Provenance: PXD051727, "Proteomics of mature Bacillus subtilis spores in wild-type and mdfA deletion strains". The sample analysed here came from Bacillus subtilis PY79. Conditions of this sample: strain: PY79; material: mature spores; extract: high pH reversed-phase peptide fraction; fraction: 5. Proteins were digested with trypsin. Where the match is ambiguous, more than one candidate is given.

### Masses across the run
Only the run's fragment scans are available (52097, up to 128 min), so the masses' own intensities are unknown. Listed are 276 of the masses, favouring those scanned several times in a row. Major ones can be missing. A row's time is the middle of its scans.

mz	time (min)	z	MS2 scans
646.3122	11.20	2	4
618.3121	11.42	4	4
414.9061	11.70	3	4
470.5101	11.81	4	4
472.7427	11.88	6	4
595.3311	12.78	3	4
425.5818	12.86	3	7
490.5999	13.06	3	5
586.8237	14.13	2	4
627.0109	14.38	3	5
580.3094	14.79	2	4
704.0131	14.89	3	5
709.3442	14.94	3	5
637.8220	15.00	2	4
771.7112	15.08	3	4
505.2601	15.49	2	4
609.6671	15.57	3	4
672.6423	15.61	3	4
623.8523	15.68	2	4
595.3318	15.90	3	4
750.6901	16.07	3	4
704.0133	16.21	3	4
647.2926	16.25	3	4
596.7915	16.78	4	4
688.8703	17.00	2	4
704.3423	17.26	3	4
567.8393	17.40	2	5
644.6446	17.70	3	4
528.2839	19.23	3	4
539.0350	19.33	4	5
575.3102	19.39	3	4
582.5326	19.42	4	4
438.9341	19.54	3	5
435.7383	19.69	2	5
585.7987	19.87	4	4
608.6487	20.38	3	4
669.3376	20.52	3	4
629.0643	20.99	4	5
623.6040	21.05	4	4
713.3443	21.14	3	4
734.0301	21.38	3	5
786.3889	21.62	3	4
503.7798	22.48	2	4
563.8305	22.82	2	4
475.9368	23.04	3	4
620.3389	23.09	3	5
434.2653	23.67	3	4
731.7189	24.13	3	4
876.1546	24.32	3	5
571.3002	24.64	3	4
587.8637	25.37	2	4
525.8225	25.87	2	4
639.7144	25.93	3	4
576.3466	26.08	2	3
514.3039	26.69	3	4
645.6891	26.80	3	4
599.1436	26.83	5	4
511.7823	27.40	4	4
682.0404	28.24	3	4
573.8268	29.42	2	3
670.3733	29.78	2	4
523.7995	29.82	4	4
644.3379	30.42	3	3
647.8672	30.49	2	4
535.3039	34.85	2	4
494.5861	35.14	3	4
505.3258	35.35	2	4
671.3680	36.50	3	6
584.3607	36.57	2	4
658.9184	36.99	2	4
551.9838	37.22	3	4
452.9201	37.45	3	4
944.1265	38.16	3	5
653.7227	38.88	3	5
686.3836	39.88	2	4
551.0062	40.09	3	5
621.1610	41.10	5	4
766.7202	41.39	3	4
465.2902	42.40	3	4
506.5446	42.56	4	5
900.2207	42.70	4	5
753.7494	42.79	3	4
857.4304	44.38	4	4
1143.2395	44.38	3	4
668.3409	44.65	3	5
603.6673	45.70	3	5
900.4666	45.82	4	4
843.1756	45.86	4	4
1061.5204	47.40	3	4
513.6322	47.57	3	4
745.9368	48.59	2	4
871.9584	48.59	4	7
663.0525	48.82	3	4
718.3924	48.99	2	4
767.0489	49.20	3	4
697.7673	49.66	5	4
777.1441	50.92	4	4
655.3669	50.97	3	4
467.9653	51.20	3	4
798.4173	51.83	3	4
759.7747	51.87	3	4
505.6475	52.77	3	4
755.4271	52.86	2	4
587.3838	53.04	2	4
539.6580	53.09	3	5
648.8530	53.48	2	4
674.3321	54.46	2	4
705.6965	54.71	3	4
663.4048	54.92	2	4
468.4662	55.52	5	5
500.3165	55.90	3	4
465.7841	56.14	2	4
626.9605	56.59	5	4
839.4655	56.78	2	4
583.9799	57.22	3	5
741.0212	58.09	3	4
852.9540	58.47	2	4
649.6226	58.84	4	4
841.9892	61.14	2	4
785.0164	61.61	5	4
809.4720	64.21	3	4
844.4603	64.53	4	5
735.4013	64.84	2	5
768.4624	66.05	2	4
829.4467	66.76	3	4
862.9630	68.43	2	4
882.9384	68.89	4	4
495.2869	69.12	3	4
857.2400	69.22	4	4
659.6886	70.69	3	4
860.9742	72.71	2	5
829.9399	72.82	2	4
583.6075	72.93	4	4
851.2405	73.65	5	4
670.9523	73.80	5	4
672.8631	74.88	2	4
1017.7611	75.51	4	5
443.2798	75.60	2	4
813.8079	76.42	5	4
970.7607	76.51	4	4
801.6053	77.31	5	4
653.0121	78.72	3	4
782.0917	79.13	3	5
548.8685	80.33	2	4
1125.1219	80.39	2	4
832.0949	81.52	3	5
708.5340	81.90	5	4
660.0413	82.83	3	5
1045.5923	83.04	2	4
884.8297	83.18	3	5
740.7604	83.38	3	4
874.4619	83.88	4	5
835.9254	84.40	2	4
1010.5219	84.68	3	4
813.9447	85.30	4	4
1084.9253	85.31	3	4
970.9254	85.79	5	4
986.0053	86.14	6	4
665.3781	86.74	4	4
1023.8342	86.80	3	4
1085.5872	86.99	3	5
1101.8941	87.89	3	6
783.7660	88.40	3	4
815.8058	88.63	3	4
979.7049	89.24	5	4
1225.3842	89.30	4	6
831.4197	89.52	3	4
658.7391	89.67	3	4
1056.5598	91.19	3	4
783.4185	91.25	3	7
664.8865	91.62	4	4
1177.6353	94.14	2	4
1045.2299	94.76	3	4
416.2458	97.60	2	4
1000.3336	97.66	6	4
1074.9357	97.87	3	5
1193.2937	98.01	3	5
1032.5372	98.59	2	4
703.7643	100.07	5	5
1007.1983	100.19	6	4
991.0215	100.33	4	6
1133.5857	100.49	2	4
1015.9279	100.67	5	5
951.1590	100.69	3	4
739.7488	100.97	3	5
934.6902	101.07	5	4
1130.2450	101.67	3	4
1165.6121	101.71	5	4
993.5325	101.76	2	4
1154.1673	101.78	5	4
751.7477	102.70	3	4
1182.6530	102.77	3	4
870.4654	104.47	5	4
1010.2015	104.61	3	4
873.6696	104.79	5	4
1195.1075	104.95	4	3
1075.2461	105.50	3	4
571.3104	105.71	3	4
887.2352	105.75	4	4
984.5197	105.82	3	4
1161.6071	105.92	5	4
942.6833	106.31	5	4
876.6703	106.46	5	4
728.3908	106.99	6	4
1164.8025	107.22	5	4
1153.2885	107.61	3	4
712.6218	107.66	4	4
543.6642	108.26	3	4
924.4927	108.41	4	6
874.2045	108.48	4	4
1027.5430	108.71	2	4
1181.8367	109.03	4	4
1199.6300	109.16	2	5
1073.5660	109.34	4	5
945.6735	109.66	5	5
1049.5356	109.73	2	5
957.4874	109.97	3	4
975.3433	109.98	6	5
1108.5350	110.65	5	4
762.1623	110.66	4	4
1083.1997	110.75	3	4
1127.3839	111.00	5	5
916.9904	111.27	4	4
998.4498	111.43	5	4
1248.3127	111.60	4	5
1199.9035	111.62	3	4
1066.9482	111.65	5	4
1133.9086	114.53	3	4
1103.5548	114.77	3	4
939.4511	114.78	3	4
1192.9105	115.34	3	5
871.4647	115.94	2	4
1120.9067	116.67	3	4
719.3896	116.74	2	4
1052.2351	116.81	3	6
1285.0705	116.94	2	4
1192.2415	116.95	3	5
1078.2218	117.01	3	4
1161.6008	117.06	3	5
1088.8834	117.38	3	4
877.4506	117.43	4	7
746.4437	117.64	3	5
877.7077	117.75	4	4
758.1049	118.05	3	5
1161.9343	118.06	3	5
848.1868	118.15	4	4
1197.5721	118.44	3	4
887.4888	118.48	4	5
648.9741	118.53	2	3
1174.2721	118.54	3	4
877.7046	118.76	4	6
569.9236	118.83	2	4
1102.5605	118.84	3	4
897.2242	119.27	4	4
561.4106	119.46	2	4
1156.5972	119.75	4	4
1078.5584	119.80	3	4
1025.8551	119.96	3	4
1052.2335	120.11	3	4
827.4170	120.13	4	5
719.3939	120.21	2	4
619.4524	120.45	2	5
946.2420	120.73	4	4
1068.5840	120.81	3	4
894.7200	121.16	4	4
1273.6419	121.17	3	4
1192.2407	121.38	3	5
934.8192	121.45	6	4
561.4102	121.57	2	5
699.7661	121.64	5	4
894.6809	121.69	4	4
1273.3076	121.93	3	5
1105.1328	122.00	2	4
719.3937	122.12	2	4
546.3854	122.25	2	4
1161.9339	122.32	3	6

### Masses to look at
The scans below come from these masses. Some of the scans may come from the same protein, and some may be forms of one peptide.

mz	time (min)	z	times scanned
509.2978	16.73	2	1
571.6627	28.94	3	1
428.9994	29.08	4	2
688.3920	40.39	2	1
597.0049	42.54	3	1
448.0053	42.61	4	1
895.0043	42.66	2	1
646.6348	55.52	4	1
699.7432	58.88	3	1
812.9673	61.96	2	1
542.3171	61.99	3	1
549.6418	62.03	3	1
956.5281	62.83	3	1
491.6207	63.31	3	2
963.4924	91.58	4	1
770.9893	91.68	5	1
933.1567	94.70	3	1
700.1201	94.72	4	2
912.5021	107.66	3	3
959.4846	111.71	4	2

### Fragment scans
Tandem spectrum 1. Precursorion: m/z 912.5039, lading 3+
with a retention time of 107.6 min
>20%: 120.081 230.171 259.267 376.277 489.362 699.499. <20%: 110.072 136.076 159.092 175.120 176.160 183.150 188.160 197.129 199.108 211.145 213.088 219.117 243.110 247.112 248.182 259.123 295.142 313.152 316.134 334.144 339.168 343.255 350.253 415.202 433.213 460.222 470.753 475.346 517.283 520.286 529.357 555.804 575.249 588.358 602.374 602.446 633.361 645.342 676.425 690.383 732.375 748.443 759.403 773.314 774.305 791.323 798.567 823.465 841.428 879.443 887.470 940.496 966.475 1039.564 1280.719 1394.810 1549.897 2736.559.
Peaks accounted for: {"376.28": "y1 +K[+229.1629]", "489.36": "y2 +I", "602.45": "y3 +I", "699.50": "y4 +P", "350.25": "y4(2+)", "798.57": "y5 +V", "247.11": "b2 +M[+15.9949]V", "334.14": "b3 +S", "433.21": "b4 +V", "887.47": "b8", "316.13": "b3-H2O", "415.20": "b4-H2O", "823.47": "b8-CH4SO", "219.12": "a2", "295.14": "internal-PTN-H2O", "313.15": "internal-PTN", "460.22": "internal-PTNF", "575.25": "internal-PTNFD", "120.08": "immonium F", "230.17": "tag ion"}
First choice: M[+15.9949]VSVIQNVPTNFDTDLFVPIIK[+229.1629]
Estimated confidence: 90%
Could also be: none close

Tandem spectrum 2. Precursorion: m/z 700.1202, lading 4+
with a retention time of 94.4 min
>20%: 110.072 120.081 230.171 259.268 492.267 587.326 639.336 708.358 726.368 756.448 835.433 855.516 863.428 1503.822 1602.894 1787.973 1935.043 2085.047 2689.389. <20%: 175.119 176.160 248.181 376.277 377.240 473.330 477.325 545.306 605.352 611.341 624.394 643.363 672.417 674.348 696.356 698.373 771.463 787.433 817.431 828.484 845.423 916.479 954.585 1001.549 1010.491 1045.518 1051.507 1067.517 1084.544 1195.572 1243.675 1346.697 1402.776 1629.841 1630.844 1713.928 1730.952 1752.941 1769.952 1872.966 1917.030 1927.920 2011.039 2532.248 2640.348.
Peaks accounted for: {"175.12": "y1 +R", "545.31": "y4 +QIE", "674.35": "y5 +E", "787.43": "y6 +L", "916.48": "y7 +E", "1045.52": "y8 +E", "1402.78": "y9 +K[+229.1629]", "1503.82": "y10 +T", "1602.89": "y11 +V", "1730.95": "y12 +Q", "1787.97": "y13 +G", "1935.04": "y14 +F", "377.24": "b1 +[+229.1629]-F", "492.27": "b2 +D", "639.34": "b3 +F", "726.37": "b4 +S", "863.43": "b5 +H", "1010.49": "b6 +F", "1067.52": "b7 +G", "1195.57": "b8 +Q", "1752.94": "b11 +VTK[+229.1629]", "2011.04": "b13 +EE", "1713.93": "y12-NH3", "1769.95": "y13-H2O", "1917.03": "y14-H2O", "708.36": "b4-H2O", "845.42": "b5-H2O", "611.34": "a3", "698.37": "a4", "835.43": "a5", "110.07": "immonium H", "120.08": "immonium F", "230.17": "tag ion"}
First choice: [+229.1629]-FDFSHFGQVTK[+229.1629]EELEQIER
Estimated confidence: 99%
Could also be: none close
Probable co-eluting peptide: [+229.1629]-QGVEIVVESTGFFTK[+229.1629], 3+, precursor 700.40. Ions: y1 376.28, y2 477.33, y3 624.39, b4 643.36, b5 756.45, y4 771.46, y5 828.48, b6 855.52, b7 954.59

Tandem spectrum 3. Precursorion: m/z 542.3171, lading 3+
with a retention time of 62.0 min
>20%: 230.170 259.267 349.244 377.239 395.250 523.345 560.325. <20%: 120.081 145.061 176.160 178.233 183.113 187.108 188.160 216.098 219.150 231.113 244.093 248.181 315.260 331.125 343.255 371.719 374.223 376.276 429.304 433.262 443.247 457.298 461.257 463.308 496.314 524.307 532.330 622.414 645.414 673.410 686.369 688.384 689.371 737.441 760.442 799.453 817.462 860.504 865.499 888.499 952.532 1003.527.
Peaks accounted for: {"376.28": "y1 +K[+229.1629]", "523.35": "y2 +F", "622.41": "y3 +V", "737.44": "y4 +D", "865.50": "y6 +GA", "952.53": "y7 +S", "374.22": "b2 +[+229.1629]-GS", "461.26": "b3 +S", "560.33": "b4 +V", "673.41": "b5 +I", "760.44": "b6 +S", "817.46": "b7 +G", "888.50": "b8 +A", "1003.53": "b9 +D", "524.31": "y8-H2O(2+)", "443.25": "b3-H2O", "799.45": "b7-H2O", "433.26": "a3", "532.33": "a4", "645.41": "a5", "860.50": "a8", "216.10": "internal-SGA", "244.09": "internal-GAD", "331.13": "internal-SGAD", "120.08": "immonium F", "230.17": "tag ion"}
First choice: [+229.1629]-GSSVISGADVFK[+229.1629]
Estimated confidence: 99%
Could also be: none close

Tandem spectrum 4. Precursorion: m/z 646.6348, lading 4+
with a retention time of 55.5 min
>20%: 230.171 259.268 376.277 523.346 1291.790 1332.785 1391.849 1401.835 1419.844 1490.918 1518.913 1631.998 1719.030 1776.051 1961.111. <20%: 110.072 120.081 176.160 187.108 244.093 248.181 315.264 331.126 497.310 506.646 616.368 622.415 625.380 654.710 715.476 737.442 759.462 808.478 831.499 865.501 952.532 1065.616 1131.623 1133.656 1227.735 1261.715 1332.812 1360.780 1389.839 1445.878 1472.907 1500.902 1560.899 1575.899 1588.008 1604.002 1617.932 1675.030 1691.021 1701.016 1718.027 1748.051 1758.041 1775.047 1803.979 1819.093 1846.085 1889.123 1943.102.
Relative to scan 3, this peptide measures about 958.58 Da heavier. The peaks in common include scan 3's y1, y2, y3, y4, y6 and y7. Shifted by that mass: scan 3's b2 to 1332.81 (b6 here), b3 to 1419.84 (b7 here), b4 to 1518.91 (b8 here), b5 to 1632.00 (b9 here), b6 to 1719.03 (b10 here).
Peaks accounted for: {"376.28": "y1 +K[+229.1629]", "523.35": "y2 +F", "622.42": "y3 +V", "737.44": "y4 +D", "808.48": "y5 +A", "865.50": "y6 +G", "952.53": "y7 +S", "1065.62": "y8 +I", "831.50": "b3 +[+229.1629]-EK[+229.1629]D", "1332.81": "b6 +K[+229.1629]GS", "1419.84": "b7 +S", "1518.91": "b8 +V", "1632.00": "b9 +I", "1719.03": "b10 +S", "1776.05": "b11 +G", "616.37": "b12(3+) +A", "654.71": "b13(3+) +D", "1401.84": "b7-H2O", "1500.90": "b8-H2O", "1701.02": "b10-H2O", "1758.04": "b11-H2O", "1391.85": "a7", "1490.92": "a8", "1604.00": "a9", "1748.05": "a11", "187.11": "internal-SV", "244.09": "internal-GAD", "331.13": "internal-SGAD", "120.08": "immonium F", "230.17": "tag ion"}
First choice: [+229.1629]-EK[+229.1629]DK[+229.1629]GSSVISGADVFK[+229.1629]
Estimated confidence: 99%
Could also be: none close

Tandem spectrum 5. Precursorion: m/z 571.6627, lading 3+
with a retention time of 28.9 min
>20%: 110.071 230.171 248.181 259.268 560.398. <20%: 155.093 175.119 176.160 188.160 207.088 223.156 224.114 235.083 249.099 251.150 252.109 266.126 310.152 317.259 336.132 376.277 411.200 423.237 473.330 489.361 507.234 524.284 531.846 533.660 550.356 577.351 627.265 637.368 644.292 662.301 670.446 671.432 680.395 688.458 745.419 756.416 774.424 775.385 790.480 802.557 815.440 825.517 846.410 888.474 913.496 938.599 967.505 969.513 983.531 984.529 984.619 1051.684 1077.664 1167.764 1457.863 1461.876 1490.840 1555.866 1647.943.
Peaks accounted for: {"376.28": "y1 +K[+229.1629]", "489.36": "y2 +L", "560.40": "y3 +A", "688.46": "y4 +Q", "825.52": "y5 +H", "938.60": "y6 +L", "1051.68": "y7 +L", "1461.88": "y11", "252.11": "b2 +NH", "662.30": "b6", "775.39": "b7 +L", "888.47": "b8 +L", "670.45": "y4-H2O", "671.43": "y4-NH3", "235.08": "b2-NH3", "336.13": "b3-NH3", "507.23": "b5-H2O", "644.29": "b6-H2O", "224.11": "a2", "310.15": "internal-HTA", "411.20": "internal-HTAT", "423.24": "internal-ATHL", "110.07": "immonium H", "230.17": "tag ion"}
First choice: NHTATHLLHQALK[+229.1629]
Estimated confidence: 99%
Could also be: none close

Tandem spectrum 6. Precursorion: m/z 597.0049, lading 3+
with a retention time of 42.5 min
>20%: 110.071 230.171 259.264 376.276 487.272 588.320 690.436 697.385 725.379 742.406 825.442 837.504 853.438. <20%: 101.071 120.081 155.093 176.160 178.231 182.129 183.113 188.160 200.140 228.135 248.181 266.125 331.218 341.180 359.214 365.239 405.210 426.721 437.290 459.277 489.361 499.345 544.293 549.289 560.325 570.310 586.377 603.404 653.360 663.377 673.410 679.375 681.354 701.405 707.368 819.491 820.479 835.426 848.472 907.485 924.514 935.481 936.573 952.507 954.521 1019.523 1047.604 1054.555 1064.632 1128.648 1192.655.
Peaks accounted for: {"376.28": "y1 +K[+229.1629]", "489.36": "y2 +L", "603.40": "y3 +N", "690.44": "y4 +S", "837.50": "y5 +F", "936.57": "y6 +V", "1064.63": "y7 +Q", "359.21": "b1 +[+229.1629]-E", "487.27": "b2 +Q", "588.32": "b3 +T", "725.38": "b4 +H", "853.44": "b5 +Q", "952.51": "b6 +V", "707.37": "b10(2+)", "586.38": "y3-NH3", "673.41": "y4-NH3", "819.49": "y5-H2O", "820.48": "y5-NH3", "1047.60": "y7-NH3", "570.31": "b3-H2O", "835.43": "b5-H2O", "935.48": "b6-NH3", "331.22": "a1", "459.28": "a2", "560.33": "a3", "697.39": "a4", "825.44": "a5", "924.51": "a6", "200.14": "internal-QV-CO", "228.14": "internal-QV", "266.13": "internal-HQ", "101.07": "immonium Q", "110.07": "immonium H", "120.08": "immonium F", "230.17": "tag ion"}
First choice: [+229.1629]-EQTHQVFSNLK[+229.1629]
Estimated confidence: 99%
Could also be: none close

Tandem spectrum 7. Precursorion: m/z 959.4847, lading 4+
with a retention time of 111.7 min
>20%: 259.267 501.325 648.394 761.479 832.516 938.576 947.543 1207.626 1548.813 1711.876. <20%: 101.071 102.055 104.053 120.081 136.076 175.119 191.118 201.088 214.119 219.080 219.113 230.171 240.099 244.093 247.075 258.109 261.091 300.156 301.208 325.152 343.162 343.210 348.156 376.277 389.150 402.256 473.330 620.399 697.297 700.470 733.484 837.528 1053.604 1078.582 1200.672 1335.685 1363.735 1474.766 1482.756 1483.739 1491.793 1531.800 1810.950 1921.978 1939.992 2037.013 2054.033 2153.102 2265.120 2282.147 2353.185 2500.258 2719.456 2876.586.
Peaks accounted for: {"175.12": "y1 +R", "343.21": "y3 +PA", "700.47": "y4 +K[+229.1629]", "837.53": "y5 +H", "938.58": "y6 +T", "1053.60": "y7 +D", "1200.67": "y8 +F", "1363.74": "y9 +Y", "1491.79": "y10 +Q", "1548.81": "y11 +G", "1711.88": "y12 +Y", "1810.95": "y13 +V", "1939.99": "y14 +E", "2054.03": "y15 +N", "2153.10": "y16 +V", "2282.15": "y17 +E", "2353.19": "y18 +A", "2500.26": "y19 +F", "301.21": "b1 +[+229.1629]-A", "402.26": "b2 +T", "501.33": "b3 +V", "648.39": "b4 +F", "761.48": "b5 +I", "832.52": "b6 +A", "947.54": "b7 +D", "1078.58": "b8 +M", "1207.63": "b9 +E", "1335.69": "b10 +Q", "1482.76": "b11 +F", "1474.77": "y10-NH3", "1531.80": "y11-NH3", "1921.98": "y14-H2O", "2037.01": "y15-NH3", "2265.12": "y17-NH3", "473.33": "a3", "620.40": "a4", "733.48": "a5", "191.12": "internal-FA-CO", "201.09": "internal-AE", "214.12": "internal-VN", "219.08": "internal-DM-CO", "219.11": "internal-FA", "240.10": "internal-EQ-H2O", "244.09": "internal-NE", "247.08": "internal-DM", "258.11": "internal-EQ", "261.09": "internal-ME", "300.16": "internal-IAD", "325.15": "internal-EVN-H2O", "343.16": "internal-EVN", "348.16": "internal-FAE", "389.15": "internal-MEQ", "101.07": "immonium Q", "102.06": "immonium E", "104.05": "immonium M", "120.08": "immonium F", "136.08": "immonium Y", "230.17": "tag ion"}
First choice: [+229.1629]-ATVFIADMEQFAEVNEVYGQYFDTHK[+229.1629]PAR
Estimated confidence: 99%
Could also be: none close

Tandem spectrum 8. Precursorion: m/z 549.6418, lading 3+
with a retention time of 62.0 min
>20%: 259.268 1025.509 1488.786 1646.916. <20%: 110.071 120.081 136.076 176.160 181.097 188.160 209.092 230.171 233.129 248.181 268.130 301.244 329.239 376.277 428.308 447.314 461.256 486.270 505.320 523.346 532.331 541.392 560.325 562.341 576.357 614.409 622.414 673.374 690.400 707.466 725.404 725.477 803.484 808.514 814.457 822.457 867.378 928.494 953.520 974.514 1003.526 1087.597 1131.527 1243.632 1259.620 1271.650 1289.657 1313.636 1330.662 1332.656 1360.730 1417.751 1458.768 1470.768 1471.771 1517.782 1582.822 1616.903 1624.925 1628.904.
Peaks accounted for: {"376.28": "y1 +K[+229.1629]", "523.35": "y2 +F", "622.41": "y3 +V", "974.51": "y7", "1087.60": "y8 +I", "1360.73": "y11 +SSV", "461.26": "b3 +[+229.1629]-GSS", "560.33": "b4 +V", "1025.51": "b9", "1271.65": "b11 +VF", "532.33": "a4", "1646.92": "prec", "120.08": "immonium F", "230.17": "tag ion"}
First choice: [+229.1629]-GSSVISGADVFK[+229.1629] + a sodium ion in place of a proton (+21.982 Da) (site open)
Estimated confidence: 40%
Could also be: none close

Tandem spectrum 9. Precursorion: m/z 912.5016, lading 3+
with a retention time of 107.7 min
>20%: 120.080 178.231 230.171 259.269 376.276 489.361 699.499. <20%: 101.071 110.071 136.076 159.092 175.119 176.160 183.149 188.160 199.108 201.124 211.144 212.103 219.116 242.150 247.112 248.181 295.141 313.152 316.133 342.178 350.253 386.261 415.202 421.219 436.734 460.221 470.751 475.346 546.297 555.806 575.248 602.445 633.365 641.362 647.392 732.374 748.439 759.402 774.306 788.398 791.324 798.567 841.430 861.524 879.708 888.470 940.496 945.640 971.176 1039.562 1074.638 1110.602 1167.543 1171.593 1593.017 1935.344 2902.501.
The same precursor as scan 1 and at about the same time. Shared peaks include scan 1's b2, y1, y2, y3, y4, y4(2+) and y5.
Peaks accounted for: {"376.28": "y1 +K[+229.1629]", "489.36": "y2 +I", "602.45": "y3 +I", "699.50": "y4 +P", "350.25": "y4(2+)", "798.57": "y5 +V", "945.64": "y6 +F", "247.11": "b2 +M[+15.9949]V", "546.30": "b5 +SVI", "788.40": "b7 +QN", "316.13": "b3-H2O", "415.20": "b4-H2O", "219.12": "a2", "295.14": "internal-PTN-H2O", "313.15": "internal-PTN", "342.18": "internal-QNV", "460.22": "internal-PTNF", "575.25": "internal-PTNFD", "101.07": "immonium Q", "120.08": "immonium F", "230.17": "tag ion"}
First choice: M[+15.9949]VSVIQNVPTNFDTDLFVPIIK[+229.1629]
Estimated confidence: 90%
Could also be: none close

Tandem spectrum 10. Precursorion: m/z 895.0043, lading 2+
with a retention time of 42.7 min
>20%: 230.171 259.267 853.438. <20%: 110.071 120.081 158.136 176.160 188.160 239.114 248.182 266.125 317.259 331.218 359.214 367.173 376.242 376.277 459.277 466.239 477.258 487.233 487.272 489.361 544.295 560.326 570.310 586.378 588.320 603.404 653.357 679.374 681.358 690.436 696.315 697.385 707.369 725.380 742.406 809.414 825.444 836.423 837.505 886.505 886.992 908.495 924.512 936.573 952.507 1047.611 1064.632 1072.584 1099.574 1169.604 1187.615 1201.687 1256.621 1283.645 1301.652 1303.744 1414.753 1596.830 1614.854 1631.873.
The same neutral mass as scan 6, in a different charge state and at about the same time. Shared peaks include scan 6's b10(2+), y1, y2, y3, y4, y5, y6 and y7.
Peaks accounted for: {"376.28": "y1 +K[+229.1629]", "489.36": "y2 +L", "603.40": "y3 +N", "690.44": "y4 +S", "837.51": "y5 +F", "936.57": "y6 +V", "1064.63": "y7 +Q", "1201.69": "y8 +H", "359.21": "b1 +[+229.1629]-E", "487.27": "b2 +Q", "588.32": "b3 +T", "725.38": "b4 +H", "853.44": "b5 +Q", "952.51": "b6 +V", "1099.57": "b7 +F", "707.37": "b10(2+) +SNL", "586.38": "y3-NH3", "1047.61": "y7-NH3", "570.31": "b3-H2O", "331.22": "a1", "459.28": "a2", "560.33": "a3", "697.39": "a4", "825.44": "a5", "924.51": "a6", "239.11": "internal-TH", "266.13": "internal-HQ", "367.17": "internal-QTH", "466.24": "internal-THQV", "110.07": "immonium H", "120.08": "immonium F", "230.17": "tag ion"}
First choice: [+229.1629]-EQTHQVFSNLK[+229.1629]
Estimated confidence: 99%
Could also be: none close

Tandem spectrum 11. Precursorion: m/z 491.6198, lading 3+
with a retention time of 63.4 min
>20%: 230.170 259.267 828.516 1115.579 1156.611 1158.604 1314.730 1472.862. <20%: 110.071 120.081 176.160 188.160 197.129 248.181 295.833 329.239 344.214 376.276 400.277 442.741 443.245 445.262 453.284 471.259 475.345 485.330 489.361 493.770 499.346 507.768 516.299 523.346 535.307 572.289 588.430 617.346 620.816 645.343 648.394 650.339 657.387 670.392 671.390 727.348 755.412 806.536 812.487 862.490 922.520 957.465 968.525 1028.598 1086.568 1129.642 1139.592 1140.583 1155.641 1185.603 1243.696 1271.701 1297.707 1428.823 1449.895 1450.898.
Peaks accounted for: {"376.28": "y1 +K[+229.1629]", "523.35": "y2 +F", "806.54": "y5 +IGL", "1028.60": "y7 +AE[+21.9819]", "1129.64": "y8 +T", "344.21": "b1 +[+229.1629]-N", "445.26": "b2 +T", "516.30": "b3 +A", "1472.86": "prec", "120.08": "immonium F", "230.17": "tag ion"}
First choice: [+229.1629]-NTAEIGLFK[+229.1629] and a sodium ion in place of a proton (+21.982 Da), position not fixed by the fragments
Estimated confidence: 40%
Could also be: none close

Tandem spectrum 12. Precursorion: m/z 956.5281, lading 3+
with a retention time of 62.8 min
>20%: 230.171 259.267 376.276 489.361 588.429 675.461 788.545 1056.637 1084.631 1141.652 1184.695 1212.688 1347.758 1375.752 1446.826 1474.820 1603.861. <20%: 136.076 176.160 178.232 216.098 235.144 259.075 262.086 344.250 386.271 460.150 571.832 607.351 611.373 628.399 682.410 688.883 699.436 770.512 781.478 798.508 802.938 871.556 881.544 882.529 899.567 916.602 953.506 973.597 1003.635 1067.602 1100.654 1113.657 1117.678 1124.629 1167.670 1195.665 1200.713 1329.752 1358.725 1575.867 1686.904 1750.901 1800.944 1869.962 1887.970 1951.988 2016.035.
Peaks accounted for: {"376.28": "y1 +K[+229.1629]", "489.36": "y2 +L", "588.43": "y3 +V", "675.46": "y4 +S", "788.55": "y5 +I", "916.60": "y6 +Q", "1003.64": "y7 +S", "1117.68": "y8 +N", "386.27": "b1 +[+229.1629]-R", "628.40": "b3 +IE", "699.44": "b4 +A", "798.51": "b5 +V", "1084.63": "b8 +TGQ", "1141.65": "b9 +G", "1212.69": "b10 +A", "1375.75": "b11 +Y", "1474.82": "b12 +V", "1603.86": "b13 +E", "1750.90": "b14 +M[+15.9949]", "1951.99": "b16 +NS", "1100.65": "y8-NH3", "1200.71": "y9-CH4SO", "1329.75": "y10-CH4SO", "611.37": "b3-NH3", "682.41": "b4-NH3", "781.48": "b5-NH3", "881.54": "b6-H2O", "882.53": "b6-NH3", "1067.60": "b8-NH3", "1124.63": "b9-NH3", "1195.67": "b10-NH3", "1358.73": "b11-NH3", "1686.90": "b14-CH4SO", "1800.94": "b15-CH4SO", "1887.97": "b16-CH4SO", "2016.04": "b17-CH4SO", "770.51": "a5", "1056.64": "a8", "1113.66": "a9", "1184.70": "a10", "1347.76": "a11", "1446.83": "a12", "1575.87": "a13", "216.10": "internal-SQ", "262.09": "internal-M[+15.9949]N", "136.08": "immonium Y", "230.17": "tag ion"}
First choice: [+229.1629]-RIEAVTGQGAYVEM[+15.9949]NSQISVLK[+229.1629]
Estimated confidence: 99%
Could also be: none close

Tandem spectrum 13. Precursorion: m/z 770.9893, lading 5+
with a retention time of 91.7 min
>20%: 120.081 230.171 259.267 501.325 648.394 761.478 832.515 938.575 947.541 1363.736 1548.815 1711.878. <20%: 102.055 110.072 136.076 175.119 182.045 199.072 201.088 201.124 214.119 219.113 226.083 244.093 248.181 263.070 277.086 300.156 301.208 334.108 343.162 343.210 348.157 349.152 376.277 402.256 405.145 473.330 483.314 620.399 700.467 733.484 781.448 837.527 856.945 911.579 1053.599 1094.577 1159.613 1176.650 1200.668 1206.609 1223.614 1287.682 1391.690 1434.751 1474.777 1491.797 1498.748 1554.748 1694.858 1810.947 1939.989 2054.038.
Relative to scan 7, the neutral mass is about 16.00 Da heavier. The peaks in common include that scan's y8, y9, y10, y11, y12, y13, y14 and y15. Shifted by that mass: scan 7's b8 to 1094.58, b9 to 1223.61, b11 to 1498.75.
Peaks accounted for: {"175.12": "y1 +R", "343.21": "y3 +PA", "700.47": "y4 +K[+229.1629]", "837.53": "y5 +H", "938.58": "y6 +T", "1053.60": "y7 +D", "1200.67": "y8 +F", "1363.74": "y9 +Y", "1491.80": "y10 +Q", "1548.82": "y11 +G", "1711.88": "y12 +Y", "1810.95": "y13 +V", "1939.99": "y14 +E", "2054.04": "y15 +N", "301.21": "b1 +[+229.1629]-A", "402.26": "b2 +T", "501.33": "b3 +V", "648.39": "b4 +F", "761.48": "b5 +I", "832.52": "b6 +A", "947.54": "b7 +D", "1094.58": "b8 +M[+15.9949]", "1223.61": "b9 +E", "1498.75": "b11 +QF", "1474.78": "y10-NH3", "1694.86": "y12-NH3", "483.31": "b3-H2O", "1287.68": "b10-CH4SO", "1434.75": "b11-CH4SO", "473.33": "a3", "620.40": "a4", "733.48": "a5", "201.09": "internal-AE", "201.12": "internal-TV", "214.12": "internal-VN", "219.11": "internal-FA", "226.08": "internal-NE-H2O", "244.09": "internal-NE", "263.07": "internal-DM[+15.9949]", "277.09": "internal-M[+15.9949]E", "300.16": "internal-IAD", "334.11": "internal-ADM[+15.9949]", "343.16": "internal-EVN", "348.16": "internal-FAE", "349.15": "internal-YGQ", "405.15": "internal-M[+15.9949]EQ", "102.06": "immonium E", "110.07": "immonium H", "120.08": "immonium F", "136.08": "immonium Y", "230.17": "tag ion"}
First choice: [+229.1629]-ATVFIADM[+15.9949]EQFAEVNEVYGQYFDTHK[+229.1629]PAR
Estimated confidence: 99%
Could also be: none close

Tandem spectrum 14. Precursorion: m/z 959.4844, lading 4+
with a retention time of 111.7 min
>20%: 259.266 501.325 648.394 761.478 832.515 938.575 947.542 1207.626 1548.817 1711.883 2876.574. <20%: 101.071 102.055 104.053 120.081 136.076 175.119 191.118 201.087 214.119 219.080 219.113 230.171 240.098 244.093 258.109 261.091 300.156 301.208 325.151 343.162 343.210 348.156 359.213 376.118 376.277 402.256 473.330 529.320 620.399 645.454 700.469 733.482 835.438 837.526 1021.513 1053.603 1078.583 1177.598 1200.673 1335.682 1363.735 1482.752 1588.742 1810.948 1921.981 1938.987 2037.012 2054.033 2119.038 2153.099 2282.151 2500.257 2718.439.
Same precursor as scan 7 and at about the same time. The peaks in common include scan 7's y9, y11, y12, y13, y15, y16, y17 and y19.
Peaks accounted for: {"175.12": "y1 +R", "343.21": "y3 +PA", "700.47": "y4 +K[+229.1629]", "837.53": "y5 +H", "938.58": "y6 +T", "1053.60": "y7 +D", "1200.67": "y8 +F", "1363.74": "y9 +Y", "1548.82": "y11 +GQ", "1711.88": "y12 +Y", "1810.95": "y13 +V", "2054.03": "y15 +NE", "2153.10": "y16 +V", "2282.15": "y17 +E", "2500.26": "y19 +FA", "301.21": "b1 +[+229.1629]-A", "402.26": "b2 +T", "501.33": "b3 +V", "648.39": "b4 +F", "761.48": "b5 +I", "832.52": "b6 +A", "947.54": "b7 +D", "1078.58": "b8 +M", "1207.63": "b9 +E", "1335.68": "b10 +Q", "1482.75": "b11 +F", "1921.98": "y14-H2O", "2037.01": "y15-NH3", "473.33": "a3", "620.40": "a4", "733.48": "a5", "191.12": "internal-FA-CO", "201.09": "internal-AE", "214.12": "internal-VN", "219.11": "internal-FA", "240.10": "internal-EQ-H2O", "244.09": "internal-NE", "258.11": "internal-EQ", "261.09": "internal-ME", "300.16": "internal-IAD", "325.15": "internal-EVN-H2O", "343.16": "internal-EVN", "348.16": "internal-FAE", "376.12": "internal-DME", "101.07": "immonium Q", "102.06": "immonium E", "104.05": "immonium M", "120.08": "immonium F", "136.08": "immonium Y", "230.17": "tag ion"}
First choice: [+229.1629]-ATVFIADMEQFAEVNEVYGQYFDTHK[+229.1629]PAR
Estimated confidence: 99%
Could also be: none close

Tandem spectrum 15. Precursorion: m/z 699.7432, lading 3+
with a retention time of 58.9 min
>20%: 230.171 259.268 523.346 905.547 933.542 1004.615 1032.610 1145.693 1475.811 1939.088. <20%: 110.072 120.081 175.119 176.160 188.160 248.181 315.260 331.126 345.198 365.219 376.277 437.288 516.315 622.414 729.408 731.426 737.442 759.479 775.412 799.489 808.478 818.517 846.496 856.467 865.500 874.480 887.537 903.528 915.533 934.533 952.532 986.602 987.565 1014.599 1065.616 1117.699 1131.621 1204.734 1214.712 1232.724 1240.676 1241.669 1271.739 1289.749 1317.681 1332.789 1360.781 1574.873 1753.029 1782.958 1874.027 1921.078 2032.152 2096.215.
Relative to scan 3, the neutral mass is about 472.28 Da heavier. The peaks in common include scan 3's y1, y2, y3, y4, y6 and y7. Shifted by that mass: scan 3's b3 to 933.54 (b5 here), b4 to 1032.61 (b6 here), b5 to 1145.69 (b7 here), b6 to 1232.72 (b8 here), b7 to 1289.75 (b9 here).
Peaks accounted for: {"376.28": "y1 +K[+229.1629]", "523.35": "y2 +F", "622.41": "y3 +V", "737.44": "y4 +D", "808.48": "y5 +A", "865.50": "y6 +G", "952.53": "y7 +S", "1065.62": "y8 +I", "1753.03": "y13", "345.20": "b1 +[+229.1629]-D", "759.48": "b3 +K[+229.1629]G", "933.54": "b5 +SS", "1032.61": "b6 +V", "1145.69": "b7 +I", "1232.72": "b8 +S", "1289.75": "b9 +G", "1360.78": "b10 +A", "1475.81": "b11 +D", "1574.87": "b12 +V", "915.53": "b5-H2O", "1014.60": "b6-H2O", "1214.71": "b8-H2O", "1271.74": "b9-H2O", "729.41": "b11-H2O(2+)", "905.55": "a5", "1004.62": "a6", "1117.70": "a7", "1204.73": "a8", "1332.79": "a10", "331.13": "internal-SGAD", "120.08": "immonium F", "230.17": "tag ion"}
First choice: [+229.1629]-DK[+229.1629]GSSVISGADVFK[+229.1629]
Estimated confidence: 99%
Could also be: none close

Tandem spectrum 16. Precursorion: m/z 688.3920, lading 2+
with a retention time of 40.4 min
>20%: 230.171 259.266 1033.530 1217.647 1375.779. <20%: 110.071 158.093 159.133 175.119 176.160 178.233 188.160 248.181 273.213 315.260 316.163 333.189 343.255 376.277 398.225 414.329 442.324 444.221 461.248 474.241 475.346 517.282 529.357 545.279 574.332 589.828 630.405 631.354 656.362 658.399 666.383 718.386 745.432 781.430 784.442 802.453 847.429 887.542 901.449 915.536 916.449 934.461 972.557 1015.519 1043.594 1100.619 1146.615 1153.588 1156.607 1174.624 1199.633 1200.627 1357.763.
Peaks accounted for: {"175.12": "y1 +R", "333.19": "y3 +GT", "461.25": "y5 +GA", "574.33": "y6 +I", "631.35": "y7 +G", "718.39": "y8 +S", "847.43": "y9 +E", "934.46": "y10 +S", "1033.53": "y11 +V", "343.26": "b1 +[+229.1629]-I", "442.32": "b2 +V", "529.36": "b3 +S", "658.40": "b4 +E", "745.43": "b5 +S", "802.45": "b6 +G", "915.54": "b7 +I", "972.56": "b8 +G", "1043.59": "b9 +A", "1100.62": "b10 +G", "158.09": "y1-NH3", "316.16": "y3-NH3", "444.22": "y5-NH3", "916.45": "y10-H2O", "1015.52": "y11-H2O", "784.44": "b6-H2O", "315.26": "a1", "414.33": "a2", "630.41": "a4", "887.54": "a7", "1375.78": "prec", "230.17": "tag ion"}
First choice: [+229.1629]-IVSESGIGAGTR
Estimated confidence: 99%
Could also be: none close

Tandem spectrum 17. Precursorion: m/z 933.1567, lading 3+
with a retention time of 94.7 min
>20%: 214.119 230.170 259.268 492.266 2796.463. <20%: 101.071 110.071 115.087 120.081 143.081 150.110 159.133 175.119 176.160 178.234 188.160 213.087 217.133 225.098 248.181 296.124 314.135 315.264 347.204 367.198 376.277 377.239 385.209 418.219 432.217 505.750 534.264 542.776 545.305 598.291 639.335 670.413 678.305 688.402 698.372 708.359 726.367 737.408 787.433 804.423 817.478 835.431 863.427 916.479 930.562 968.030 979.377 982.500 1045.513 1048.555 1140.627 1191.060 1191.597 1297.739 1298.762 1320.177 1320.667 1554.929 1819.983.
The same neutral mass as scan 2, at another charge and at about the same time. Recurring here: that scan's b3, b4, b5, y1, y4, y6, y7 and y8.
Peaks accounted for: {"175.12": "y1 +R", "545.31": "y4 +QIE", "787.43": "y6 +LE", "916.48": "y7 +E", "1045.51": "y8 +E", "968.03": "y14(2+)", "377.24": "b1 +[+229.1629]-F", "492.27": "b2 +D", "639.34": "b3 +F", "726.37": "b4 +S", "863.43": "b5 +H", "432.22": "b5(2+)", "505.75": "b6(2+) +F", "534.26": "b7(2+) +G", "598.29": "b8(2+) +Q", "708.36": "b4-H2O", "698.37": "a4", "835.43": "a5", "101.07": "immonium Q", "110.07": "immonium H", "120.08": "immonium F", "230.17": "tag ion"}
First choice: [+229.1629]-FDFSHFGQVTK[+229.1629]EELEQIER
Estimated confidence: 99%
Could also be: none close

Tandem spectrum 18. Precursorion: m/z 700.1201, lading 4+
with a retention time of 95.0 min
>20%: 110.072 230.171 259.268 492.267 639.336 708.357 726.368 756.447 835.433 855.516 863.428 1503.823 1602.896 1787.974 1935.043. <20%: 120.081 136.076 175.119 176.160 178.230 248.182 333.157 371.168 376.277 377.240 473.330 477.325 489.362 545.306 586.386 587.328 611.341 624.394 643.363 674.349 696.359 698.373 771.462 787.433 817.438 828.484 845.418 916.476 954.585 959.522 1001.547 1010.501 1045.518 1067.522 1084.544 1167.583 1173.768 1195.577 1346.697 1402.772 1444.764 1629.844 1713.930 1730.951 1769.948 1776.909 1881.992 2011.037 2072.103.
The same precursor as scan 2. The peaks in common include that scan's y7, y8, y9, y10, y11, y12, y13 and y14.
Peaks accounted for: {"175.12": "y1 +R", "545.31": "y4 +QIE", "674.35": "y5 +E", "787.43": "y6 +L", "916.48": "y7 +E", "1045.52": "y8 +E", "1402.77": "y9 +K[+229.1629]", "1503.82": "y10 +T", "1602.90": "y11 +V", "1730.95": "y12 +Q", "1787.97": "y13 +G", "1935.04": "y14 +F", "2072.10": "y15 +H", "377.24": "b1 +[+229.1629]-F", "492.27": "b2 +D", "639.34": "b3 +F", "726.37": "b4 +S", "863.43": "b5 +H", "1010.50": "b6 +F", "1067.52": "b7 +G", "1195.58": "b8 +Q", "1881.99": "b12", "2011.04": "b13 +E", "1713.93": "y12-NH3", "708.36": "b4-H2O", "845.42": "b5-H2O", "611.34": "a3", "698.37": "a4", "835.43": "a5", "1167.58": "a8", "333.16": "internal-FGQ", "110.07": "immonium H", "120.08": "immonium F", "230.17": "tag ion"}
First choice: [+229.1629]-FDFSHFGQVTK[+229.1629]EELEQIER
Estimated confidence: 99%
Could also be: none close

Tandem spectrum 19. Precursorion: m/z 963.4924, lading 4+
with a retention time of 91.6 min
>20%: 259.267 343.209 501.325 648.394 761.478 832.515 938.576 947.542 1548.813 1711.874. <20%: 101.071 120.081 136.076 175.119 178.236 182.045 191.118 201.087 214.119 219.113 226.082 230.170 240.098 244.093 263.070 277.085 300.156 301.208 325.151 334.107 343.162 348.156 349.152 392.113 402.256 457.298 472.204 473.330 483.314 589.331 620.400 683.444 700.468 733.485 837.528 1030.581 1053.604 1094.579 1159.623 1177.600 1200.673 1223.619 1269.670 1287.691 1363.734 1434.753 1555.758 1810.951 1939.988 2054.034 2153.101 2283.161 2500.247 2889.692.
The same neutral mass as scan 13, in a different charge state and at about the same time. Recurring here: scan 13's y7, y8, y9, y11, y12, y13, y14 and y15.
Peaks accounted for: {"175.12": "y1 +R", "343.21": "y3 +PA", "700.47": "y4 +K[+229.1629]", "837.53": "y5 +H", "938.58": "y6 +T", "1053.60": "y7 +D", "1200.67": "y8 +F", "1363.73": "y9 +Y", "1548.81": "y11 +GQ", "1711.87": "y12 +Y", "1810.95": "y13 +V", "1939.99": "y14 +E", "2054.03": "y15 +N", "2153.10": "y16 +V", "2500.25": "y19 +FAE", "301.21": "b1 +[+229.1629]-A", "402.26": "b2 +T", "501.33": "b3 +V", "648.39": "b4 +F", "761.48": "b5 +I", "832.52": "b6 +A", "947.54": "b7 +D", "1094.58": "b8 +M[+15.9949]", "1223.62": "b9 +E", "683.44": "y4-NH3", "483.31": "b3-H2O", "1030.58": "b8-CH4SO", "1159.62": "b9-CH4SO", "1434.75": "b11-CH4SO", "473.33": "a3", "620.40": "a4", "733.49": "a5", "191.12": "internal-FA-CO", "201.09": "internal-AE", "214.12": "internal-VN", "219.11": "internal-FA", "226.08": "internal-NE-H2O", "244.09": "internal-NE", "263.07": "internal-DM[+15.9949]", "277.09": "internal-M[+15.9949]E", "300.16": "internal-IAD", "325.15": "internal-EVN-H2O", "334.11": "internal-ADM[+15.9949]", "343.16": "internal-EVN", "348.16": "internal-FAE", "349.15": "internal-YGQ", "392.11": "internal-DM[+15.9949]E", "472.20": "internal-EVNE", "101.07": "immonium Q", "120.08": "immonium F", "136.08": "immonium Y", "230.17": "tag ion"}
First choice: [+229.1629]-ATVFIADM[+15.9949]EQFAEVNEVYGQYFDTHK[+229.1629]PAR
Estimated confidence: 90%
Could also be: none close

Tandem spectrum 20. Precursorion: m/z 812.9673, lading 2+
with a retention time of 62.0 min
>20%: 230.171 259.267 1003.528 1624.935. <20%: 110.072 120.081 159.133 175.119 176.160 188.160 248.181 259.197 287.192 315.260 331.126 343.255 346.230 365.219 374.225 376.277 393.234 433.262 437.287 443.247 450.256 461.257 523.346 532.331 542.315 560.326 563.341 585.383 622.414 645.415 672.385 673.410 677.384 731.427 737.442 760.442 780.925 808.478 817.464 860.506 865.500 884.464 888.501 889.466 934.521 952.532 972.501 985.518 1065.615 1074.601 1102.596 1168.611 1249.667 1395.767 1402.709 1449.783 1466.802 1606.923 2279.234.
Same neutral mass as scan 3, in a different charge state and at about the same time. The peaks in common include that scan's b8, b9, y1, y2, y3, y4, y6 and y7.
Peaks accounted for: {"376.28": "y1 +K[+229.1629]", "523.35": "y2 +F", "622.41": "y3 +V", "737.44": "y4 +D", "808.48": "y5 +A", "865.50": "y6 +G", "952.53": "y7 +S", "1065.62": "y8 +I", "287.19": "b1 +[+229.1629]-G", "374.23": "b2 +S", "461.26": "b3 +S", "560.33": "b4 +V", "673.41": "b5 +I", "760.44": "b6 +S", "817.46": "b7 +G", "888.50": "b8 +A", "1003.53": "b9 +D", "1102.60": "b10 +V", "1249.67": "b11 +F", "934.52": "y7-H2O", "443.25": "b3-H2O", "542.32": "b4-H2O", "985.52": "b9-H2O", "259.20": "a1", "346.23": "a2", "433.26": "a3", "532.33": "a4", "645.42": "a5", "860.51": "a8", "1074.60": "a10", "1624.94": "prec", "331.13": "internal-SGAD", "120.08": "immonium F", "230.17": "tag ion"}
First choice: [+229.1629]-GSSVISGADVFK[+229.1629]
Estimated confidence: 99%
Could also be: none close

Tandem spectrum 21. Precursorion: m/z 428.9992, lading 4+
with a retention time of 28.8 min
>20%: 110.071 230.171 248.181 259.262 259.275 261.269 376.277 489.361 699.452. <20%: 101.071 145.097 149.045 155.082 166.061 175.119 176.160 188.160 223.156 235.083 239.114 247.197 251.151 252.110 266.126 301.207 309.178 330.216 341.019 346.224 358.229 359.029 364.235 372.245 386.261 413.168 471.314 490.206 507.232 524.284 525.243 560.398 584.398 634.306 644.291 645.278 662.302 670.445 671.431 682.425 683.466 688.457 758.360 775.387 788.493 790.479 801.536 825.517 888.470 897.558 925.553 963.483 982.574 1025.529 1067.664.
The same neutral mass as scan 5, in a different charge state and at about the same time. The peaks in common include that scan's b6, b7, b8, y1, y2, y3, y4 and y5.
Peaks accounted for: {"376.28": "y1 +K[+229.1629]", "489.36": "y2 +L", "560.40": "y3 +A", "688.46": "y4 +Q", "825.52": "y5 +H", "252.11": "b2 +NH", "525.24": "b5 +TAT", "662.30": "b6 +H", "775.39": "b7 +L", "888.47": "b8 +L", "1025.53": "b9 +H", "670.45": "y4-H2O", "671.43": "y4-NH3", "235.08": "b2-NH3", "507.23": "b5-H2O", "644.29": "b6-H2O", "645.28": "b6-NH3", "758.36": "b7-NH3", "634.31": "a6", "364.24": "internal-HLL", "101.07": "immonium Q", "110.07": "immonium H", "230.17": "tag ion"}
First choice: NHTATHLLHQALK[+229.1629]
Estimated confidence: 99%
Could also be: none close

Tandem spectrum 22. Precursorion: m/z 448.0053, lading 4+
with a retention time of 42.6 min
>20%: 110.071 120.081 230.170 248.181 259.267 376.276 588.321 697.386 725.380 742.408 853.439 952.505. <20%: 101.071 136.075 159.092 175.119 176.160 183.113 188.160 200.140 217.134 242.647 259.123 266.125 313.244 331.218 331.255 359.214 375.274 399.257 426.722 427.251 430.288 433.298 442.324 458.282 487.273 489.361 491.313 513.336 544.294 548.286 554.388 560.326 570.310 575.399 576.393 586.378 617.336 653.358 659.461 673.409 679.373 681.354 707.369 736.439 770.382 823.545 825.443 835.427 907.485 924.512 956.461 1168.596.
The same neutral mass as scan 6, in a different charge state and at about the same time. The peaks in common include that scan's b2, b3, b4, b5, b6, b10(2+), y1 and y2.
Peaks accounted for: {"376.28": "y1 +K[+229.1629]", "489.36": "y2 +L", "359.21": "b1 +[+229.1629]-E", "487.27": "b2 +Q", "588.32": "b3 +T", "725.38": "b4 +H", "853.44": "b5 +Q", "952.51": "b6 +V", "707.37": "b10(2+)", "586.38": "y3-NH3", "673.41": "y4-NH3", "570.31": "b3-H2O", "835.43": "b5-H2O", "1168.60": "b8-H2O", "331.22": "a1", "560.33": "a3", "697.39": "a4", "825.44": "a5", "924.51": "a6", "266.13": "internal-HQ", "101.07": "immonium Q", "110.07": "immonium H", "120.08": "immonium F", "230.17": "tag ion"}
First choice: [+229.1629]-EQTHQVFSNLK[+229.1629]
Estimated confidence: 99%
Could also be: none close

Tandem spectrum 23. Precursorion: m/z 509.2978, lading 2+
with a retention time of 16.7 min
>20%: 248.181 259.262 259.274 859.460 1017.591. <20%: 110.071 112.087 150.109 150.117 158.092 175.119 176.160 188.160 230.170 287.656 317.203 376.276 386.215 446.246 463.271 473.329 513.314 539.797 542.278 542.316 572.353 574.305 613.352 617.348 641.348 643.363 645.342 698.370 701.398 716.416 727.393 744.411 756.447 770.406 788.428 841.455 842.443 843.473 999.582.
Peaks accounted for: {"175.12": "y1 +R", "572.35": "y5", "701.40": "y6 +E", "317.20": "b1 +[+229.1629]-S", "446.25": "b2 +E", "574.31": "b3 +Q", "645.34": "b4 +A", "744.41": "b5 +V", "843.47": "b6 +V", "158.09": "y1-NH3", "617.35": "a4", "716.42": "a5", "1017.59": "prec", "112.09": "immonium R-NH3", "230.17": "tag ion"}
First choice: [+229.1629]-SEQAVVR
Estimated confidence: 99%
Could also be: none close

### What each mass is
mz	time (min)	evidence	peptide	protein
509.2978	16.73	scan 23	[+229.1629]-SEQAVVR	alaS
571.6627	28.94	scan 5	NHTATHLLHQALK[+229.1629]	alaS
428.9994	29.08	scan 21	NHTATHLLHQALK[+229.1629]	alaS
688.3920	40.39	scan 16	[+229.1629]-IVSESGIGAGTR	alaS
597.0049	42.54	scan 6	[+229.1629]-EQTHQVFSNLK[+229.1629]	ridA
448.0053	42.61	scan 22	[+229.1629]-EQTHQVFSNLK[+229.1629]	ridA
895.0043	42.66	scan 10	[+229.1629]-EQTHQVFSNLK[+229.1629]	ridA
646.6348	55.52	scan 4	[+229.1629]-EK[+229.1629]DK[+229.1629]GSSVISGADVFK[+229.1629]	alaS
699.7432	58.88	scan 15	[+229.1629]-DK[+229.1629]GSSVISGADVFK[+229.1629]	alaS
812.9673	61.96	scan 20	[+229.1629]-GSSVISGADVFK[+229.1629]	alaS
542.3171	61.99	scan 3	[+229.1629]-GSSVISGADVFK[+229.1629]	alaS
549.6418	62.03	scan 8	[+229.1629]-GSSVISGADVFK[+229.1629] with a sodium ion in place of a proton (+21.982 Da) (unlocalised) (only a guess)	alaS, if the peptide is right
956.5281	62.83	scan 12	[+229.1629]-RIEAVTGQGAYVEM[+15.9949]NSQISVLK[+229.1629]	alaS
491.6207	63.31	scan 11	[+229.1629]-NTAEIGLFK[+229.1629] and a sodium ion in place of a proton (+21.982 Da), position not fixed by the fragments (only a guess)	alaS, if the peptide is right
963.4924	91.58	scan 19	[+229.1629]-ATVFIADM[+15.9949]EQFAEVNEVYGQYFDTHK[+229.1629]PAR	ridA
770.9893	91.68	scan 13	[+229.1629]-ATVFIADM[+15.9949]EQFAEVNEVYGQYFDTHK[+229.1629]PAR	ridA
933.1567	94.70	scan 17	[+229.1629]-FDFSHFGQVTK[+229.1629]EELEQIER	alaS
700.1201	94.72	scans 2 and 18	[+229.1629]-FDFSHFGQVTK[+229.1629]EELEQIER	alaS
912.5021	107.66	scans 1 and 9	M[+15.9949]VSVIQNVPTNFDTDLFVPIIK[+229.1629]	alaS
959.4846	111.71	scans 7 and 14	[+229.1629]-ATVFIADMEQFAEVNEVYGQYFDTHK[+229.1629]PAR	ridA

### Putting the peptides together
- Scans 1, 2, 3, 4, 5, 9, 12, 15, 16, 17, 18, 20, 21 and 23: 9 peptides of Alanine--tRNA ligase (alaS, O34526). These scans cover residues 234-255, 379-394, 515-521, 565-577, 598-616 and 684-717 of its 878 residues. Scans 8 and 11 may belong here too.
- Scans 6, 7, 10, 13, 14, 19 and 22: 2 peptides of 2-iminobutanoate/2-iminopropanoate deaminase (ridA, P37552). These scans cover residues 48-58 and 74-102 of its 125 residues.